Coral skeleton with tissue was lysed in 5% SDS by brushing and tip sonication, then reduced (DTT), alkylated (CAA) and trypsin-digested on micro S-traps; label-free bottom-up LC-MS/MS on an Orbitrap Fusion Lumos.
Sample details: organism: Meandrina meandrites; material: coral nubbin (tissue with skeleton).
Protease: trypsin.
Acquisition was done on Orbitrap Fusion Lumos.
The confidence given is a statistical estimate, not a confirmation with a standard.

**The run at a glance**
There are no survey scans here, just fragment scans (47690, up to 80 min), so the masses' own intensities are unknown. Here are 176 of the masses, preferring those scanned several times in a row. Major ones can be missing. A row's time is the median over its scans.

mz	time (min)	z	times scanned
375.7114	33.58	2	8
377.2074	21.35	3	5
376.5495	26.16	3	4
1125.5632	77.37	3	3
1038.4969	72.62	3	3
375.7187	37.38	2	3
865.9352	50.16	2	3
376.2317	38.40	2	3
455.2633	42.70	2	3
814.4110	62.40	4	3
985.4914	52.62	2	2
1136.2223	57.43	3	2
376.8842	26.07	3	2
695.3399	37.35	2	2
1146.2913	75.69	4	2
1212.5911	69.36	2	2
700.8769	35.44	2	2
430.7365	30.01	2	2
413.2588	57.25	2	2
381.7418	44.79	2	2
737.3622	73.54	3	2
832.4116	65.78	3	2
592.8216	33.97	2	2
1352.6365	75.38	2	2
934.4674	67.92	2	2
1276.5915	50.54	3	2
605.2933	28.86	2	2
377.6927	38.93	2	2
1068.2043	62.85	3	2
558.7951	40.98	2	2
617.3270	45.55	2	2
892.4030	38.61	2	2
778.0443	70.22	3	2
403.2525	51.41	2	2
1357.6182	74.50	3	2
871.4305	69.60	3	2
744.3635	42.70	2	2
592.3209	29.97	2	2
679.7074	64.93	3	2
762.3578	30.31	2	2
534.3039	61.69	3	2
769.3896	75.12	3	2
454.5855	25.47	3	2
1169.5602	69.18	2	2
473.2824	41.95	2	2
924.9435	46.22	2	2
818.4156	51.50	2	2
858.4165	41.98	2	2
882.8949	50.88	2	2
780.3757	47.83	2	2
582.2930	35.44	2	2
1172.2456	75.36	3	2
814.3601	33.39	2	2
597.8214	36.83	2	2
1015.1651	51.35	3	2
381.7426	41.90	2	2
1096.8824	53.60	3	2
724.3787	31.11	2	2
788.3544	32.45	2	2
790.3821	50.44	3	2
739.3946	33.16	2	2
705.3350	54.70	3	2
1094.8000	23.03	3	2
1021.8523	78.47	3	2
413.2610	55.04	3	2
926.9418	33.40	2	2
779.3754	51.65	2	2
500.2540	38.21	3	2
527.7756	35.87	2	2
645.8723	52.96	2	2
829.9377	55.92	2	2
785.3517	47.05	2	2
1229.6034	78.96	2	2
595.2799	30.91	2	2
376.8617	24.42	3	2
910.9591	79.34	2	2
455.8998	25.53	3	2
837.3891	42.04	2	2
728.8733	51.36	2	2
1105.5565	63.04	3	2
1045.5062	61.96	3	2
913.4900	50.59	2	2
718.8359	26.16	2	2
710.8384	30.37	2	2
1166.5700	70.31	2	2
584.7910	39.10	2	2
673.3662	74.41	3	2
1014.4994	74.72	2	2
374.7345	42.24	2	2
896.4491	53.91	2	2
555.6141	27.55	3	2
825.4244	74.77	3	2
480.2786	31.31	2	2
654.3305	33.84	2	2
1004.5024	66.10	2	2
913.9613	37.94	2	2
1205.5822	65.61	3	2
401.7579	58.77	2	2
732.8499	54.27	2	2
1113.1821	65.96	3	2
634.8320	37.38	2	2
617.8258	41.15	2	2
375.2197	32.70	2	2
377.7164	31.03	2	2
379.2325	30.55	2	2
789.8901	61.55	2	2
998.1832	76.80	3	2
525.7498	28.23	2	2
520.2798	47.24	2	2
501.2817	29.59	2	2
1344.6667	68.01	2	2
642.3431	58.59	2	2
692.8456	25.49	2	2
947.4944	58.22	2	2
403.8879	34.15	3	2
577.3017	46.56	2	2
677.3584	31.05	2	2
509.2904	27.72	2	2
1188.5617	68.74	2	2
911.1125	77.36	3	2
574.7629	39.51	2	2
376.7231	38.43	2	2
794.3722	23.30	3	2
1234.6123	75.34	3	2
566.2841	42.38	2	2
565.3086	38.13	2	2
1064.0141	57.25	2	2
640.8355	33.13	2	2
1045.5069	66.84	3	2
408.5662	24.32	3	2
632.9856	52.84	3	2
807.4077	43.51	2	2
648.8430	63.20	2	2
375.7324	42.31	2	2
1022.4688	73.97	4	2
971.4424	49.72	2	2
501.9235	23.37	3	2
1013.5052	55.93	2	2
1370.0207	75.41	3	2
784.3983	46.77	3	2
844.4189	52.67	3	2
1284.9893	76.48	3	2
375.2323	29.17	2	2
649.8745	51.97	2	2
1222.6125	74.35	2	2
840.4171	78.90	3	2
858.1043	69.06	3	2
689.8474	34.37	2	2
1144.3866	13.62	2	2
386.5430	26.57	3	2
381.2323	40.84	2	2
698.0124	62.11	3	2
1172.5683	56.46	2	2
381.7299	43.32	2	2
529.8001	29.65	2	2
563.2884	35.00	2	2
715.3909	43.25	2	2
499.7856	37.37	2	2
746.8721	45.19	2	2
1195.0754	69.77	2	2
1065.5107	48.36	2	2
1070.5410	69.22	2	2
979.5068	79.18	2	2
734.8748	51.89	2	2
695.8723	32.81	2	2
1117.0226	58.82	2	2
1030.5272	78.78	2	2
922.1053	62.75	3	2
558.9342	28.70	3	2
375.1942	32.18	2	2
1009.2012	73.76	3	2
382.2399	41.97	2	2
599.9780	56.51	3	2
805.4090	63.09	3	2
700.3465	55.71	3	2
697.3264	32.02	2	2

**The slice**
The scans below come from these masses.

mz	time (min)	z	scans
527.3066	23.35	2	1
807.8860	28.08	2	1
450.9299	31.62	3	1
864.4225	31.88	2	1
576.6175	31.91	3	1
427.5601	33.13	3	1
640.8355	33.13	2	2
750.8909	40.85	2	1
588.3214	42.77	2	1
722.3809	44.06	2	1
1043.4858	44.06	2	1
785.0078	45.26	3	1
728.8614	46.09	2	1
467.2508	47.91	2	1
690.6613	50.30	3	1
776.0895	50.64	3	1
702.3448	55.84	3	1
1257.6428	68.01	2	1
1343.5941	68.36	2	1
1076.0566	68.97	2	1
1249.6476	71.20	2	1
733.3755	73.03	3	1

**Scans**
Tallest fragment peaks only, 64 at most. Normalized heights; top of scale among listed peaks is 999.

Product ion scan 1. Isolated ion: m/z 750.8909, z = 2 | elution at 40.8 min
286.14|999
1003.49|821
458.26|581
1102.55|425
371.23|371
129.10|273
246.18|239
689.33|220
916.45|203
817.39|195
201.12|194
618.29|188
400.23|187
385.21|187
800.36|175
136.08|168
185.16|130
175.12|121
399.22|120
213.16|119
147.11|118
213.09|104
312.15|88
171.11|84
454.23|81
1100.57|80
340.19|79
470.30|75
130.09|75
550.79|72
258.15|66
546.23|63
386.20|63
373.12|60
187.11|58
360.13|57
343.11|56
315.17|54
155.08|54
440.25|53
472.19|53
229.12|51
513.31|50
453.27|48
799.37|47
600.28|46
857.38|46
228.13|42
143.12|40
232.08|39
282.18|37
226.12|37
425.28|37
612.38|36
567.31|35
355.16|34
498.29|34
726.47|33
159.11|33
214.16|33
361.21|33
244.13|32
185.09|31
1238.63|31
Top candidate: LGDIVSVQAC(cam)PDVK (secure, 99%)
Assigned peaks:
y(1)-18 129.10
y(1)-17 130.09
a(2) 143.12
y(1) 147.11
int. VS-28 159.11
b(2) 171.11
int. PD-28 185.09
int. IV-28 185.16
int. VS 187.11
int. DI-28 201.12
int. PD 213.09
int. IV 213.16
int. VQ 228.13
int. DI 229.12
int. AC(cam) 232.08
y(2) 246.18
a(3) 258.15
b(3) 286.14
int. PDV 312.15
int. SVQ 315.17
int. QAC(cam) 360.13
y(3) 361.21
a(4) 371.23
int. C(cam)PD 373.12
int. GDIV 385.21
int. SVQA 386.20
b(4) 399.22
y(4)-18 440.25
y(4) 458.26
a(5) 470.30
int. C(cam)PDV 472.19
b(5) 498.29
b(6)-18 567.31
y(5)-18 600.28
y(5) 618.29
y(6) 689.33
y(7)-18 799.37
y(7)-17 800.36
y(7) 817.39
y(8) 916.45
y(9) 1003.49
y(10) 1102.55

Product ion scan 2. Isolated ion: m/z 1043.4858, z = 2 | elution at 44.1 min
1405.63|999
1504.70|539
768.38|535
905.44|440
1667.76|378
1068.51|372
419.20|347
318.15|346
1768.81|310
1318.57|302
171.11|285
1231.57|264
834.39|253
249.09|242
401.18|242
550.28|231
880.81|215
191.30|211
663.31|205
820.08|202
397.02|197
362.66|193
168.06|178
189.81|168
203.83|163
Top candidate: AVM(ox)TYVSSYYHAFTSSQK (secure, 99%)
Assigned peaks:
b(2) 171.11
int. M(ox)T 249.09
b(3) 318.15
b(4)-18 401.18
b(4) 419.20
y(5) 550.28
b(6)-18 663.31
y(7) 768.38
y(14)(2+) 834.39
y(8) 905.44
y(9) 1068.51
y(10) 1231.57
b(11) 1318.57
y(12) 1405.63
y(13) 1504.70
y(14) 1667.76
y(15) 1768.81

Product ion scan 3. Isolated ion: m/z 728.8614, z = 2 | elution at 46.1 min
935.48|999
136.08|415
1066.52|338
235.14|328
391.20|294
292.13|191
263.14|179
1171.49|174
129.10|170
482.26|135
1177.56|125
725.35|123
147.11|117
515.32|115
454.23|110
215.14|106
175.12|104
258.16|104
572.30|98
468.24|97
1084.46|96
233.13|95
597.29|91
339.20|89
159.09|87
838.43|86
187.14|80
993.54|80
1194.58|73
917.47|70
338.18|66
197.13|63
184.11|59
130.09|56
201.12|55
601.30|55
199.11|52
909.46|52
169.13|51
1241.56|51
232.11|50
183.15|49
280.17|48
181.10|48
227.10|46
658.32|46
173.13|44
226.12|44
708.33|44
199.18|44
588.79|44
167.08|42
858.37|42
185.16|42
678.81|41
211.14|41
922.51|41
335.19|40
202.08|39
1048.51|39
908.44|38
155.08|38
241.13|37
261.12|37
Top candidate: VYQMPLQDFSTK (secure, 99%)
Assigned peaks:
y(1)-18 129.10
y(1)-17 130.09
imm. Y 136.08
y(1) 147.11
int. PL-28 183.15
int. PL 211.14
a(2) 235.14
b(2) 263.14
int. YQ 292.13
y(3) 335.19
int. PLQ 339.20
b(3) 391.20
int. PLQD 454.23
y(8)(2+) 468.24
y(4) 482.26
y(10)-18(2+) 588.79
y(5) 597.29
int. PLQDF 601.30
y(6)-17 708.33
y(6) 725.35
y(7) 838.43
y(8)-18 917.47
y(8) 935.48
y(9)-18 1048.51
y(9) 1066.52
y(10)-17 1177.56
y(10) 1194.58

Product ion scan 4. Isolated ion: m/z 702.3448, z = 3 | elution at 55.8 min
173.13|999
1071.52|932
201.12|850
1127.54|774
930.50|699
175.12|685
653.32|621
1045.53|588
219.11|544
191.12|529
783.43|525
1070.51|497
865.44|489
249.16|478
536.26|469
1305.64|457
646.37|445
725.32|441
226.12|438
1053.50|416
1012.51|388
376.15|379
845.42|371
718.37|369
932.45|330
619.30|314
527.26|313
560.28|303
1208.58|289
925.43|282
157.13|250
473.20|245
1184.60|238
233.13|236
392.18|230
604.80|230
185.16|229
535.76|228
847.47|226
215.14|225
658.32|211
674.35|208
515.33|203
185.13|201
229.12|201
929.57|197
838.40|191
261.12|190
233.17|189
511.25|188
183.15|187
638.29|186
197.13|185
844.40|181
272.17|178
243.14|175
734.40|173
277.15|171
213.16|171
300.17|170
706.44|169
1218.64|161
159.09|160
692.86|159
Top candidate: IGVMTNSPPYDFHMLNLR (probable, 90%)
Assigned peaks:
y(1) 175.12
int. PYD 376.15
int. PPYD 473.20
y(4) 515.33
y(9)(2+) 604.80
y(5) 646.37
y(10)(2+) 653.32
y(6) 783.43
y(14)-17(2+) 844.40
y(7) 930.50
y(8) 1045.53
y(9) 1208.58
y(10) 1305.64

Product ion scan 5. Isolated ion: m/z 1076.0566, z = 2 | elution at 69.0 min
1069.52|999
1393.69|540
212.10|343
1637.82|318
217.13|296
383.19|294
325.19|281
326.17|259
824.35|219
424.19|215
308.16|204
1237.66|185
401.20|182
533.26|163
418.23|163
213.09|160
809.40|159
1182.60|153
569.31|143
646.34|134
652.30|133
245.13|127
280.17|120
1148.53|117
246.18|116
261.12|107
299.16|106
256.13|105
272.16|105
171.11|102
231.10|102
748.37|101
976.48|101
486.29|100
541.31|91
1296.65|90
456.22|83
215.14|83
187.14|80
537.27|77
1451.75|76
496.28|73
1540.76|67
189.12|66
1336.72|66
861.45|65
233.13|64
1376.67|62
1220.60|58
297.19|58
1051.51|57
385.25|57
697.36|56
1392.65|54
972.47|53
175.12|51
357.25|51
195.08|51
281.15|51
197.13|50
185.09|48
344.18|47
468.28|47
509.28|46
Top candidate: ETLGLPFPNLPYYIDGDVK (secure, 99%)
Assigned peaks:
int. LG 171.11
int. TL-28 187.14
int. TL-18 197.13
int. PN 212.10
b(2)-18 213.09
int. TL 215.14
int. PF-28 217.13
b(2) 231.10
int. PY-28 233.13
int. PF 245.13
y(2) 246.18
int. PY 261.12
int. TLG 272.16
int. PNL 325.19
b(3)-18 326.17
b(3) 344.18
b(4)-18 383.19
b(4) 401.20
y(4) 418.23
int. PYY 424.19
int. PFPN 456.22
b(5)-18 496.28
y(5) 533.26
int. LPYY 537.27
int. PFPNL 569.31
y(6) 646.34
int. PYYID 652.30
y(12)(2+) 697.36
int. PNLPYY 748.37
y(7) 809.40
y(8) 972.47
y(9)-18 1051.51
y(9) 1069.52
y(10) 1182.60
y(11) 1296.65
y(12)-17 1376.67
y(12) 1393.69
y(13) 1540.76
y(14) 1637.82

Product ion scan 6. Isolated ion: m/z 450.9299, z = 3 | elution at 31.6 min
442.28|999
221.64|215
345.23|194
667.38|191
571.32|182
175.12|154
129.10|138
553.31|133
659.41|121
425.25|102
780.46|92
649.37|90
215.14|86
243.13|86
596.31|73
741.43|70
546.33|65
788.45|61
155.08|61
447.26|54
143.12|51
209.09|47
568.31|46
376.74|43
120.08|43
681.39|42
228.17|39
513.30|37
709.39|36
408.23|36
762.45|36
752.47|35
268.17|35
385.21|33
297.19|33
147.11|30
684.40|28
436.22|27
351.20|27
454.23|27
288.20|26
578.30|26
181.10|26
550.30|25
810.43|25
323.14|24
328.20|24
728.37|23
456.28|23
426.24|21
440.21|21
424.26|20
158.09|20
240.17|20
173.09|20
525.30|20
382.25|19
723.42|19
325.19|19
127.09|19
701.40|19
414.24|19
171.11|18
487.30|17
Top candidate: not identified

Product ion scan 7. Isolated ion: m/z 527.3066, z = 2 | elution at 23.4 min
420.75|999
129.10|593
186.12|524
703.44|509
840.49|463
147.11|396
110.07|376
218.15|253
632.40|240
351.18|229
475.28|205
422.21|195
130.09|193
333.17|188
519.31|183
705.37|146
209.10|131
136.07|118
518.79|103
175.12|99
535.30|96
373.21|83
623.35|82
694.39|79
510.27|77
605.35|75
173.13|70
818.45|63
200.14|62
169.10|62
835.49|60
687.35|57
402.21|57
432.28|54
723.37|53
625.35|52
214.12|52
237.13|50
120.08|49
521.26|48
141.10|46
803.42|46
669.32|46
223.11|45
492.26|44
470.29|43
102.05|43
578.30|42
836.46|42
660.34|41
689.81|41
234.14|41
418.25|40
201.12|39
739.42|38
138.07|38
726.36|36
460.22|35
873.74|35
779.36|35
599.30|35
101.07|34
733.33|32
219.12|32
Top candidate: NVHAISTLAK (secure, 99%)
Assigned peaks:
imm. H 110.07
y(1)-18 129.10
y(1)-17 130.09
y(1) 147.11
a(2) 186.12
y(2)-18 200.14
y(2)-17 201.12
int. HA 209.10
b(2) 214.12
y(2) 218.15
int. VH 237.13
b(3)-18 333.17
b(3) 351.18
int. AIST 373.21
y(8)(2+) 420.75
b(4) 422.21
y(4) 432.28
y(9)(2+) 470.29
p-17(2+) 518.79
y(5) 519.31
b(5) 535.30
y(6) 632.40
y(7) 703.44
b(7)-18 705.37
b(7) 723.37
b(8)-18 818.45
b(8) 836.46
y(8) 840.49

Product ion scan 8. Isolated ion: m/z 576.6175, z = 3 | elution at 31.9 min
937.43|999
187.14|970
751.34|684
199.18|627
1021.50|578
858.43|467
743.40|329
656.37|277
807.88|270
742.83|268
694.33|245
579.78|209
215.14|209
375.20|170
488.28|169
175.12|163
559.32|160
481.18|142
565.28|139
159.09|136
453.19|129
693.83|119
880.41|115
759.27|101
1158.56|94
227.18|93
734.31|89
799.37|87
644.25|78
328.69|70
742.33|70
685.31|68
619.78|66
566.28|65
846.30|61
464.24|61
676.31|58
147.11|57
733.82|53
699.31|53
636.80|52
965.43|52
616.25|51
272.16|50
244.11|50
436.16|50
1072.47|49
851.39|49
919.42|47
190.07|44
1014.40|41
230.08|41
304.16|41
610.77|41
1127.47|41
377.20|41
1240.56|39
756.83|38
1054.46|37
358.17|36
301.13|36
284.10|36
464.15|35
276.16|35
Top candidate: LIDNNHYDSPAIAER (secure, 99%)
Assigned peaks:
y(1) 175.12
a(2) 199.18
b(2) 227.18
int. DN 230.08
int. HY 301.13
y(2) 304.16
y(6)(2+) 328.69
y(3)-17 358.17
y(3) 375.20
int. DNNH 481.18
y(4) 488.28
y(5) 559.32
y(10)(2+) 579.78
y(11)(2+) 636.80
y(6) 656.37
y(12)-17(2+) 685.31
y(12)(2+) 693.83
y(13)-18(2+) 742.33
y(13)-17(2+) 742.83
y(7) 743.40
y(13)(2+) 751.34
y(14)-17(2+) 799.37
y(14)(2+) 807.88
y(8) 858.43
y(9) 1021.50
b(9)-18 1054.46
b(9) 1072.47
y(10) 1158.56
b(11) 1240.56

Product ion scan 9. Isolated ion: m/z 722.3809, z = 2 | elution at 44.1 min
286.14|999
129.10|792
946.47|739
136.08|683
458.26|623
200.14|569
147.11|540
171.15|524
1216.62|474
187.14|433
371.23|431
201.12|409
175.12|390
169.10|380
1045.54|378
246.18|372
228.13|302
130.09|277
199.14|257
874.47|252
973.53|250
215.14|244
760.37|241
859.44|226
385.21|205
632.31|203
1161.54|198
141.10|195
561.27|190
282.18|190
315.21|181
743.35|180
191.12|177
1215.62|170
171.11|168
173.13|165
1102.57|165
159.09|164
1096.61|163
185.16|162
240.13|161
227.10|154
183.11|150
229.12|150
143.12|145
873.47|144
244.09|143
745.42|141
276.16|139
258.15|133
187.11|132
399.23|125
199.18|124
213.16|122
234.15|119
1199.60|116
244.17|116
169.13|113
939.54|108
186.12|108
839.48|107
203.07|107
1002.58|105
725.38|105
Relative to scan 1, this peptide measures about 57.02 Da lighter. Recurring here: scan 1's b(2), b(3), b(4), y(1), y(2) and y(4). Shifted by that mass: that scan's y(5) to 561.27, y(6) to 632.31, y(7) to 760.37, y(8) to 859.44, y(9) to 946.47.
Top candidate: LGDIVSVQACPDVK (secure, 99%)
Assigned peaks:
y(1)-18 129.10
y(1)-17 130.09
a(2) 143.12
y(1) 147.11
b(2) 171.11
y(2) 246.18
a(3) 258.15
b(3) 286.14
a(4) 371.23
int. GDIV 385.21
b(4) 399.23
y(4) 458.26
y(5) 561.27
y(6) 632.31
y(7)-17 743.35
y(7) 760.37
y(8) 859.44
y(9) 946.47
y(10) 1045.54

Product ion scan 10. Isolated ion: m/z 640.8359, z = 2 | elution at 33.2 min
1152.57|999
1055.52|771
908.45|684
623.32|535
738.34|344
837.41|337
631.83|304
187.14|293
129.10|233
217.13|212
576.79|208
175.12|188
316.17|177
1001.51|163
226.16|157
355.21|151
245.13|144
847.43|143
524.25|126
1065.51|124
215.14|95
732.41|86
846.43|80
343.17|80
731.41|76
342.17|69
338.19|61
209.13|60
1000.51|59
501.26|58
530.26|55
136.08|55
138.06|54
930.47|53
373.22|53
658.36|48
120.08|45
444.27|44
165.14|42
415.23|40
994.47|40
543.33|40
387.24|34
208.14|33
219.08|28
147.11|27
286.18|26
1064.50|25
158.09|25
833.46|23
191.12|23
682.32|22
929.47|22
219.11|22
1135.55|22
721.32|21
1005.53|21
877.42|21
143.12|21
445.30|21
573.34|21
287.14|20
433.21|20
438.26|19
Top candidate: KPFAVDVGYER (secure, 99%)
Assigned peaks:
imm. F 120.08
imm. Y 136.08
y(1)-17 158.09
y(1) 175.12
int. FA-28 191.12
b(2)-18 208.14
b(2)-17 209.13
int. PF-28 217.13
int. FA 219.11
b(2) 226.16
int. PF 245.13
y(2)-17 287.14
int. PFA 316.17
b(3)-18 355.21
b(3) 373.22
int. PFAV 415.23
int. FAVD 433.21
b(4) 444.27
y(4) 524.25
int. PFAVD 530.26
b(5) 543.33
y(10)(2+) 576.79
y(5) 623.32
p-18(2+) 631.83
b(6) 658.36
y(6)-17 721.32
y(6) 738.34
y(7) 837.41
y(8) 908.45
y(9) 1055.52
y(10)-17 1135.55
y(10) 1152.57

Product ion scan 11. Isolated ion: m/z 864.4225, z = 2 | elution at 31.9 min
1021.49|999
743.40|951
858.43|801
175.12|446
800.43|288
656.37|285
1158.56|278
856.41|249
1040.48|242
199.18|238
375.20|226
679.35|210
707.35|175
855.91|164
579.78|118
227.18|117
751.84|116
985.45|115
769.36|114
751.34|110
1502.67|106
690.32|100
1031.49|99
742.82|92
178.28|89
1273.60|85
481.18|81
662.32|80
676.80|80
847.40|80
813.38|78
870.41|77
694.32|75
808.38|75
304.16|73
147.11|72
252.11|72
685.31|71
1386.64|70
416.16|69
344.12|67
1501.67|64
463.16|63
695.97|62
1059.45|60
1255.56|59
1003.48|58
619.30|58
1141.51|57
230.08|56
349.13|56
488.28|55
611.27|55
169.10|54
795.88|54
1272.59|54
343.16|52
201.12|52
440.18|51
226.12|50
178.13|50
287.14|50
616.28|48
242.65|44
Same neutral mass as scan 8, at another charge and at about the same time. Shared peaks include that scan's y(4), y(6), y(7), y(8), y(9), y(10), y(10)(2+) and y(13)(2+).
Top candidate: LIDNNHYDSPAIAER (secure, 99%)
Assigned peaks:
int. PA 169.10
y(1) 175.12
a(2) 199.18
b(2) 227.18
int. DN 230.08
int. NH 252.11
y(2)-17 287.14
y(2) 304.16
int. IDN 343.16
int. DNN 344.12
y(3) 375.20
int. DNNH 481.18
y(4) 488.28
y(10)(2+) 579.78
y(6) 656.37
a(6) 679.35
y(12)-17(2+) 685.31
b(6)-17 690.32
b(6) 707.35
y(13)-17(2+) 742.82
y(7) 743.40
y(13)(2+) 751.34
y(13)(2+) isotope 751.84
p-17(2+) 855.91
p-17(2+) isotope 856.41
y(8) 858.43
b(7) 870.41
b(8) 985.45
y(9)-18 1003.48
y(9) 1021.49
y(10) 1158.56
y(11)-17 1255.56
y(11) 1272.59
y(12) 1386.64
y(13) 1501.67
y(13) isotope 1502.67

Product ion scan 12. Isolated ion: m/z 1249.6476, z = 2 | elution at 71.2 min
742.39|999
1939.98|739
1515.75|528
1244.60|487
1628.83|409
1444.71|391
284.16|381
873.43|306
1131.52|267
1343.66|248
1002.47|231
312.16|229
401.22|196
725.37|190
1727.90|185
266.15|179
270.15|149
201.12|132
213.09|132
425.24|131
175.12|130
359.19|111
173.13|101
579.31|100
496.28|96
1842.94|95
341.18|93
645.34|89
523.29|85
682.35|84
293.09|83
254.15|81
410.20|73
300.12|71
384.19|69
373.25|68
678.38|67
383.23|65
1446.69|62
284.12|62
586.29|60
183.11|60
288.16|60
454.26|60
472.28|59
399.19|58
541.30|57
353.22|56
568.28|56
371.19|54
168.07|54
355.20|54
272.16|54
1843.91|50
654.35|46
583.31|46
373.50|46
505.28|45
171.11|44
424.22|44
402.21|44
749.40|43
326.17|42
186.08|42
Top candidate: LSTVASPDVLATVLEEMPPFPER (secure, 99%)
Assigned peaks:
int. VA 171.11
a(2) 173.13
y(1) 175.12
b(2)-18 183.11
b(2) 201.12
int. PD 213.09
int. TVA-18 254.15
int. STV-18 270.15
int. TVA 272.16
b(3)-18 284.16
int. STV 288.16
int. SPD 300.12
int. PDV 312.16
int. VASP 355.20
int. STVA 359.19
b(4)-18 383.23
y(3)-17 384.19
int. SPDV 399.19
y(3) 401.22
int. PDVL 425.24
b(5)-18 454.26
b(5) 472.28
int. PDVLA 496.28
b(6)-18 541.30
int. PPFPE 568.28
y(5) 645.34
y(6)-17 725.37
y(6) 742.39
y(7) 873.43
y(8) 1002.47
y(9) 1131.52
y(10) 1244.60
y(11) 1343.66
y(12) 1444.71
y(13) 1515.75
y(14) 1628.83
y(15) 1727.90
y(16) 1842.94
y(17) 1939.98

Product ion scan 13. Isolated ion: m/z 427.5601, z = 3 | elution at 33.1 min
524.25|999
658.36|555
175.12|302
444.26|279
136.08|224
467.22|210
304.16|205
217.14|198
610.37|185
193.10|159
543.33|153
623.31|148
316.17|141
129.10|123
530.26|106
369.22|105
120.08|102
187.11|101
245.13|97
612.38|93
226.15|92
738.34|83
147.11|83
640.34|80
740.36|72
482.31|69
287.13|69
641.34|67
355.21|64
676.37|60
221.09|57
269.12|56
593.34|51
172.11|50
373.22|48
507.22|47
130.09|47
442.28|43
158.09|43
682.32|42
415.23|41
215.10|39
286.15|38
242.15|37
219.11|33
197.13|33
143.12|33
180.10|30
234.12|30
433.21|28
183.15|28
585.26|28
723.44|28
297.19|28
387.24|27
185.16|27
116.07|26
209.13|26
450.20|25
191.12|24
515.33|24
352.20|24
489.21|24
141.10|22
The same neutral mass as scan 10, in a different charge state and at about the same time. The peaks in common include that scan's b(3), b(4), b(5), b(6), y(1), y(4), y(5) and y(6).
Top candidate: KPFAVDVGYER (secure, 99%)
Assigned peaks:
imm. F 120.08
imm. Y 136.08
y(1)-17 158.09
y(1) 175.12
int. VD-28 187.11
int. FA-28 191.12
int. GY-28 193.10
b(2)-17 209.13
int. VD 215.10
int. PF-28 217.14
int. FA 219.11
int. GY 221.09
b(2) 226.15
y(3)(2+) 234.12
int. PF 245.13
y(2)-18 286.15
y(2)-17 287.13
y(2) 304.16
int. PFA 316.17
b(3)-18 355.21
b(3) 373.22
int. PFAV 415.23
int. FAVD 433.21
b(4) 444.26
y(3)-17 450.20
y(3) 467.22
y(4)-17 507.22
a(5) 515.33
y(4) 524.25
int. PFAVD 530.26
b(5) 543.33
y(5) 623.31
b(6)-18 640.34
b(6) 658.36
y(6) 738.34

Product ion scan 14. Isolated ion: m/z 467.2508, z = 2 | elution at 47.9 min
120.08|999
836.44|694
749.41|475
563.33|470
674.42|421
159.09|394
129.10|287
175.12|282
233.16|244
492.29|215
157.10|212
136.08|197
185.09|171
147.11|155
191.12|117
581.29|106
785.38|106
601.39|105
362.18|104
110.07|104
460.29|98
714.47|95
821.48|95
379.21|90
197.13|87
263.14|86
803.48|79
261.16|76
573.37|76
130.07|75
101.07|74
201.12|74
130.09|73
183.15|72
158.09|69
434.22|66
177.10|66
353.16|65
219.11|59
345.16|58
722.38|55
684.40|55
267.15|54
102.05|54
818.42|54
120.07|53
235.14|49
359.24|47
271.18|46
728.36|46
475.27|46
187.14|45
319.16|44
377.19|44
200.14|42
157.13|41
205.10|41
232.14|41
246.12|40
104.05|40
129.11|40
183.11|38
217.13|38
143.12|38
Top candidate: PSWALFGR (secure, 99%)
Assigned peaks:
imm. F 120.08
imm. R 129.11
a(2) 157.10
y(1)-17 158.09
imm. W 159.09
y(1) 175.12
int. FG-28 177.10
b(2) 185.09
int. FG 205.10
y(2) 232.14
int. LF-28 233.16
int. LF 261.16
int. SWA 345.16
b(3)-18 353.16
y(3)-17 362.18
y(3) 379.21
y(4)-17 475.27
y(4) 492.29
y(5) 563.33
y(6) 749.41
y(7) 836.44

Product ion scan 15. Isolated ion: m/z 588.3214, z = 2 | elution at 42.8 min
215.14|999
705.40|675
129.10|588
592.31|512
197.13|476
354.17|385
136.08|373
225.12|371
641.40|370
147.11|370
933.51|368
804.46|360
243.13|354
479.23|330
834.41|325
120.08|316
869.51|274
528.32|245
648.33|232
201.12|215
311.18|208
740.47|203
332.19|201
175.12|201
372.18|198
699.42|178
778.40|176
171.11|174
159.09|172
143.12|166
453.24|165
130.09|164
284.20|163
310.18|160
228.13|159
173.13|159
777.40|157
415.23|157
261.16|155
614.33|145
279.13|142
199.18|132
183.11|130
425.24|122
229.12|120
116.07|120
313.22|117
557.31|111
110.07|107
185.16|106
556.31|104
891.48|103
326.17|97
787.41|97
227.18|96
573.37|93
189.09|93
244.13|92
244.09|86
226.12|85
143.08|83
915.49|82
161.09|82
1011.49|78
Top candidate: ELEVLLM(ox)ANK (secure, 99%)
Assigned peaks:
y(1)-18 129.10
y(1)-17 130.09
y(1) 147.11
int. LL-28 199.18
int. EV-28 201.12
a(2) 215.14
b(2)-18 225.12
int. LL 227.18
int. EV 229.12
b(2) 243.13
y(2)-17 244.13
y(2) 261.16
y(3) 332.19
b(3)-18 354.17
b(3) 372.18
y(4)-64 415.23
b(4)-18 453.24
y(4) 479.23
y(5)-64 528.32
y(5) 592.31
y(6)-64 641.40
y(6) 705.40
y(7)-64 740.47
y(7) 804.46
y(8)-64 869.51
b(8) 915.49
y(8) 933.51

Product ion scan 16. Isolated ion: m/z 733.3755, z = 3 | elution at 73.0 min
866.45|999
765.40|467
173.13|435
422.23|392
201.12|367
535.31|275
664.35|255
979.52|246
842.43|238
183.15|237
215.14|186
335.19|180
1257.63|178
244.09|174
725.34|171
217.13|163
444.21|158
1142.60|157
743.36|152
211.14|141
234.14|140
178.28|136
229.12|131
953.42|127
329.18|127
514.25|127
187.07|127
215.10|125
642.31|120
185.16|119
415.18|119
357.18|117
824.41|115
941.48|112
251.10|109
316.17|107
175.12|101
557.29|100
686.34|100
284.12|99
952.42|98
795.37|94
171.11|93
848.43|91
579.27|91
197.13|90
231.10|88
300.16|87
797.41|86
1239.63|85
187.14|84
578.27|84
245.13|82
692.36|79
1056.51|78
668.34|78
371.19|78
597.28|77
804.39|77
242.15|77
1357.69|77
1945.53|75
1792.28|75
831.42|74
Top candidate: SLQDLEGVVDYLTTEISTSK (secure, 99%)
Assigned peaks:
a(2) 173.13
int. EG 187.07
int. LT-28 187.14
int. LT-18 197.13
b(2) 201.12
int. VD 215.10
int. LT 215.14
int. DL 229.12
int. TE 231.10
y(2) 234.14
int. LQ 242.15
int. QD 244.09
int. LEG 300.16
b(3) 329.18
y(3) 335.19
int. LQD 357.18
int. DLEG 415.18
y(4) 422.23
b(4) 444.21
y(5) 535.31
b(5) 557.29
y(6) 664.35
b(6)-18 668.34
b(6) 686.34
b(7)-18 725.34
b(7) 743.36
y(7) 765.40
b(8)-18 824.41
b(8) 842.43
y(8)-18 848.43
y(8) 866.45
b(9) 941.48
y(9) 979.52
b(10) 1056.51
y(10) 1142.60
y(11) 1257.63

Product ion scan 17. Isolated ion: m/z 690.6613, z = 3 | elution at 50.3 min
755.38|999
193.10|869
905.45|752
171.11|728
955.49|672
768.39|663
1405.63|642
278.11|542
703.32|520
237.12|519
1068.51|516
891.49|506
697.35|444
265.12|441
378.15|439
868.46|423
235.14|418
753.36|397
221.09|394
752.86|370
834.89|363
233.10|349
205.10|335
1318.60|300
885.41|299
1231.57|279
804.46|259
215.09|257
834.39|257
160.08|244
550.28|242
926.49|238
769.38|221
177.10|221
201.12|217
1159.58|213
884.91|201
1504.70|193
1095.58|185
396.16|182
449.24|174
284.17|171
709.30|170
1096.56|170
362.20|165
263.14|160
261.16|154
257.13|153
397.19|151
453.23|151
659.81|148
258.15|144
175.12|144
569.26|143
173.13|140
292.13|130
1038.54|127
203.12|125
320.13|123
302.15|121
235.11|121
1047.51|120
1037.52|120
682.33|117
Compared with scan 2, the neutral mass is about 15.99 Da lighter. Recurring here: scan 2's y(5), y(7), y(8), y(9), y(10), y(12), y(13) and y(14)(2+). Moved by the same mass: scan 2's b(3) to 302.15.
Top candidate: AVMTYVSSYYHAFTSSQK (secure, 99%)
Assigned peaks:
b(2) 171.11
y(2)-17 258.15
b(3) 302.15
y(3) 362.20
int. MTY-18 378.15
int. MTY 396.16
y(4) 449.24
y(8)(2+) 453.23
y(5) 550.28
y(11)(2+) 659.81
y(6) 697.35
y(12)(2+) 703.32
y(13)(2+) 752.86
y(13)(2+) isotope 753.36
y(7) 768.39
y(14)(2+) 834.39
y(14)(2+) isotope 834.89
y(15)(2+) 884.91
y(15)(2+) isotope 885.41
y(8) 905.45
y(9) 1068.51
y(10) 1231.57
y(11) 1318.60
y(12) 1405.63
y(13) 1504.70

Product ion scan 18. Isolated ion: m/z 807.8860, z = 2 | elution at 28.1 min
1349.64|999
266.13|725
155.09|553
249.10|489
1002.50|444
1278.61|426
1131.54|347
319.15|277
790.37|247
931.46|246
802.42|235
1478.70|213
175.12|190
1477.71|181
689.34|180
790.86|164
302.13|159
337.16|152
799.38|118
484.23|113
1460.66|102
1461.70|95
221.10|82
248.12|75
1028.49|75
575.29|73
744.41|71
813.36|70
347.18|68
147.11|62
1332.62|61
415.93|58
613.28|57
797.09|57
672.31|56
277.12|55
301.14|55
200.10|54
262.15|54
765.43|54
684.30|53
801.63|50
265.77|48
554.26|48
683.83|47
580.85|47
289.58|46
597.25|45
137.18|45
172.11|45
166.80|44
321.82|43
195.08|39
Top candidate: HQAFEAELNANQSR (secure, 99%)
Assigned peaks:
int. QA-28 172.11
y(1) 175.12
int. QA 200.10
b(2)-18 248.12
b(2)-17 249.10
y(2) 262.15
b(2) 266.13
int. FE 277.12
b(3)-18 319.15
b(3) 337.16
b(4) 484.23
y(5) 575.29
b(5) 613.28
y(6)-17 672.31
b(6) 684.30
y(6) 689.34
p-17(2+) 799.38
y(7) 802.42
b(7) 813.36
y(8) 931.46
y(9) 1002.50
y(10) 1131.54
y(11) 1278.61
y(12)-17 1332.62
y(12) 1349.64
y(13)-17 1460.66
y(13) 1477.71

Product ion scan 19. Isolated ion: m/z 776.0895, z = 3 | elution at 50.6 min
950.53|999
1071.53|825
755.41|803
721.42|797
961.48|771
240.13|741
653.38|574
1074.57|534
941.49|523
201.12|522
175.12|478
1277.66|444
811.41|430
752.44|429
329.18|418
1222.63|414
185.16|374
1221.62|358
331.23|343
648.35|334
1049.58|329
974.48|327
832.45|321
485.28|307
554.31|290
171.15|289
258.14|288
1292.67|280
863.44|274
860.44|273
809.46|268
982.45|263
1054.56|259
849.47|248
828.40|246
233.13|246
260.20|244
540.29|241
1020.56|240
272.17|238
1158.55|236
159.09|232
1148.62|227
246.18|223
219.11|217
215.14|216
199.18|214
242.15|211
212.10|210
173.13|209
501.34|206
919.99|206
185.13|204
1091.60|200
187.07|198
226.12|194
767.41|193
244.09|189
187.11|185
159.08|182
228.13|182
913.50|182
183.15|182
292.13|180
Top candidate: VVGFHVLGPNAGEVTQGYAVAIK (probable, 95%)
Assigned peaks:
a(2) 171.15
int. AVA 242.15
y(2) 260.20
int. GYA 292.13
int. VTQ 329.18
y(3) 331.23
y(5) 501.34
b(5) 540.29
y(7) 721.42
b(7) 752.44
b(8) 809.46
y(8)-17 832.45
y(8) 849.47
y(9) 950.53
b(10) 1020.56
b(11)-17 1074.57
b(11) 1091.60
b(12) 1148.62
b(13) 1277.66

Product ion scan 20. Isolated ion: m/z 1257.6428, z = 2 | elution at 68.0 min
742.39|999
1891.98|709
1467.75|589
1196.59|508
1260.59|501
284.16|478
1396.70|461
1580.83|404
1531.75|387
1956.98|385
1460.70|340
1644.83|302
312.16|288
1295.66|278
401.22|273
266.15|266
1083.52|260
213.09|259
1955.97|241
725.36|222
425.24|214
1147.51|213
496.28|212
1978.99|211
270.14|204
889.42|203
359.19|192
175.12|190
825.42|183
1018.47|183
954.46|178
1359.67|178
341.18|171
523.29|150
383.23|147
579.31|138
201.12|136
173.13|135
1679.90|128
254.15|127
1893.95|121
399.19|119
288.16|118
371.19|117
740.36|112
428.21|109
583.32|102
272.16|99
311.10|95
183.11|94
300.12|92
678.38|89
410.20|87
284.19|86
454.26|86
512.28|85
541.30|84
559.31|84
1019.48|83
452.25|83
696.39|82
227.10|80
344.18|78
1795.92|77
Compared with scan 12, this peptide measures about 15.99 Da heavier. Shared peaks include scan 12's b(2), y(1), y(3) and y(6). Shifted by that mass: that scan's y(7) to 889.42, y(8) to 1018.47, y(9) to 1147.51, y(10) to 1260.59, y(11) to 1359.67.
Top candidate: LSTVASPDVLATVLEEM(ox)PPFPER (secure, 99%)
Assigned peaks:
a(2) 173.13
y(1) 175.12
b(2)-18 183.11
b(2) 201.12
int. TVA-18 254.15
int. STV-18 270.14
int. TVA 272.16
b(3)-18 284.16
int. STV 288.16
int. SPD 300.12
int. PDV 312.16
int. STVA 359.19
b(4)-18 383.23
int. SPDV 399.19
y(3) 401.22
int. PDVL 425.24
b(5)-18 454.26
int. PDVLA 496.28
b(6)-18 541.30
b(6) 559.31
y(6)-17 725.36
y(6) 742.39
y(7) 889.42
y(8)-64 954.46
y(8) 1018.47
y(9)-64 1083.52
y(9) 1147.51
y(10)-64 1196.59
y(10) 1260.59
y(11)-64 1295.66
y(11) 1359.67
y(12)-64 1396.70
y(12) 1460.70
y(13)-64 1467.75
y(13) 1531.75
y(14)-64 1580.83
y(14) 1644.83
y(15)-64 1679.90
y(17)-64 1891.98
y(17) 1955.97
y(17) isotope 1956.98

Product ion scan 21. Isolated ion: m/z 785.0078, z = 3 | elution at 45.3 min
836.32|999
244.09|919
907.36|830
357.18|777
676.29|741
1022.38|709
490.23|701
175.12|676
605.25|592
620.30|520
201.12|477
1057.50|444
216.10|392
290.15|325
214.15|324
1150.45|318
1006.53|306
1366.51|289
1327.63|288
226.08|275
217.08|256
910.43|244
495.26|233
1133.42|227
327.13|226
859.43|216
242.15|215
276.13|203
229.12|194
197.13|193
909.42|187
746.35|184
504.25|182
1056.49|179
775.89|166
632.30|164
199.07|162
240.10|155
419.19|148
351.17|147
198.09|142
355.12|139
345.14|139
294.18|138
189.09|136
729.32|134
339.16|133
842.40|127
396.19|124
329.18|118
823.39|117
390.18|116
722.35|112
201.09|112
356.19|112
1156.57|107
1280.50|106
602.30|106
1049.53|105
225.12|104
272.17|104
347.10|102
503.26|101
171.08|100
Top candidate: unassigned

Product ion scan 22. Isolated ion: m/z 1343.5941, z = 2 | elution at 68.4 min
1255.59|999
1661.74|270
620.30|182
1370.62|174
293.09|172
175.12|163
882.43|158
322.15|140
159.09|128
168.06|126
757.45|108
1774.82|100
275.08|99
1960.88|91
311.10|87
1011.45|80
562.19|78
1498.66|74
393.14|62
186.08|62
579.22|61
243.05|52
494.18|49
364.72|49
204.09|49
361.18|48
Top candidate: WYNEFGEVYQDPFEYVGTTADR (probable, 90%)
Assigned peaks:
imm. W 159.09
y(1) 175.12
a(2) 322.15
y(3) 361.18
y(6) 620.30
y(8) 882.43
y(11) 1255.59
y(12) 1370.62
y(13) 1498.66
y(14) 1661.74

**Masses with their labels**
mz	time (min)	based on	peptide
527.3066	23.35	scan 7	NVHAISTLAK
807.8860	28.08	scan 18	HQAFEAELNANQSR
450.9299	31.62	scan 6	unassigned
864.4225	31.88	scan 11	LIDNNHYDSPAIAER
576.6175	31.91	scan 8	LIDNNHYDSPAIAER
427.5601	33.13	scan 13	KPFAVDVGYER
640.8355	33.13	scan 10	KPFAVDVGYER
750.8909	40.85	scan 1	LGDIVSVQAC(cam)PDVK
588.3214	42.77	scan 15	ELEVLLM(ox)ANK
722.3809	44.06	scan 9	LGDIVSVQACPDVK
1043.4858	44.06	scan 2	AVM(ox)TYVSSYYHAFTSSQK
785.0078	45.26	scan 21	unassigned
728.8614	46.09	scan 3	VYQMPLQDFSTK
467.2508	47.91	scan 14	PSWALFGR
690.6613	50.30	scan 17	AVMTYVSSYYHAFTSSQK
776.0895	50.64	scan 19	VVGFHVLGPNAGEVTQGYAVAIK
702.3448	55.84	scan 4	IGVMTNSPPYDFHMLNLR
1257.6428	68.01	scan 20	LSTVASPDVLATVLEEM(ox)PPFPER
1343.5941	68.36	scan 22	WYNEFGEVYQDPFEYVGTTADR
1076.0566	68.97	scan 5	ETLGLPFPNLPYYIDGDVK
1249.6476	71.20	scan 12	LSTVASPDVLATVLEEMPPFPER
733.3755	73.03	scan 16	SLQDLEGVVDYLTTEISTSK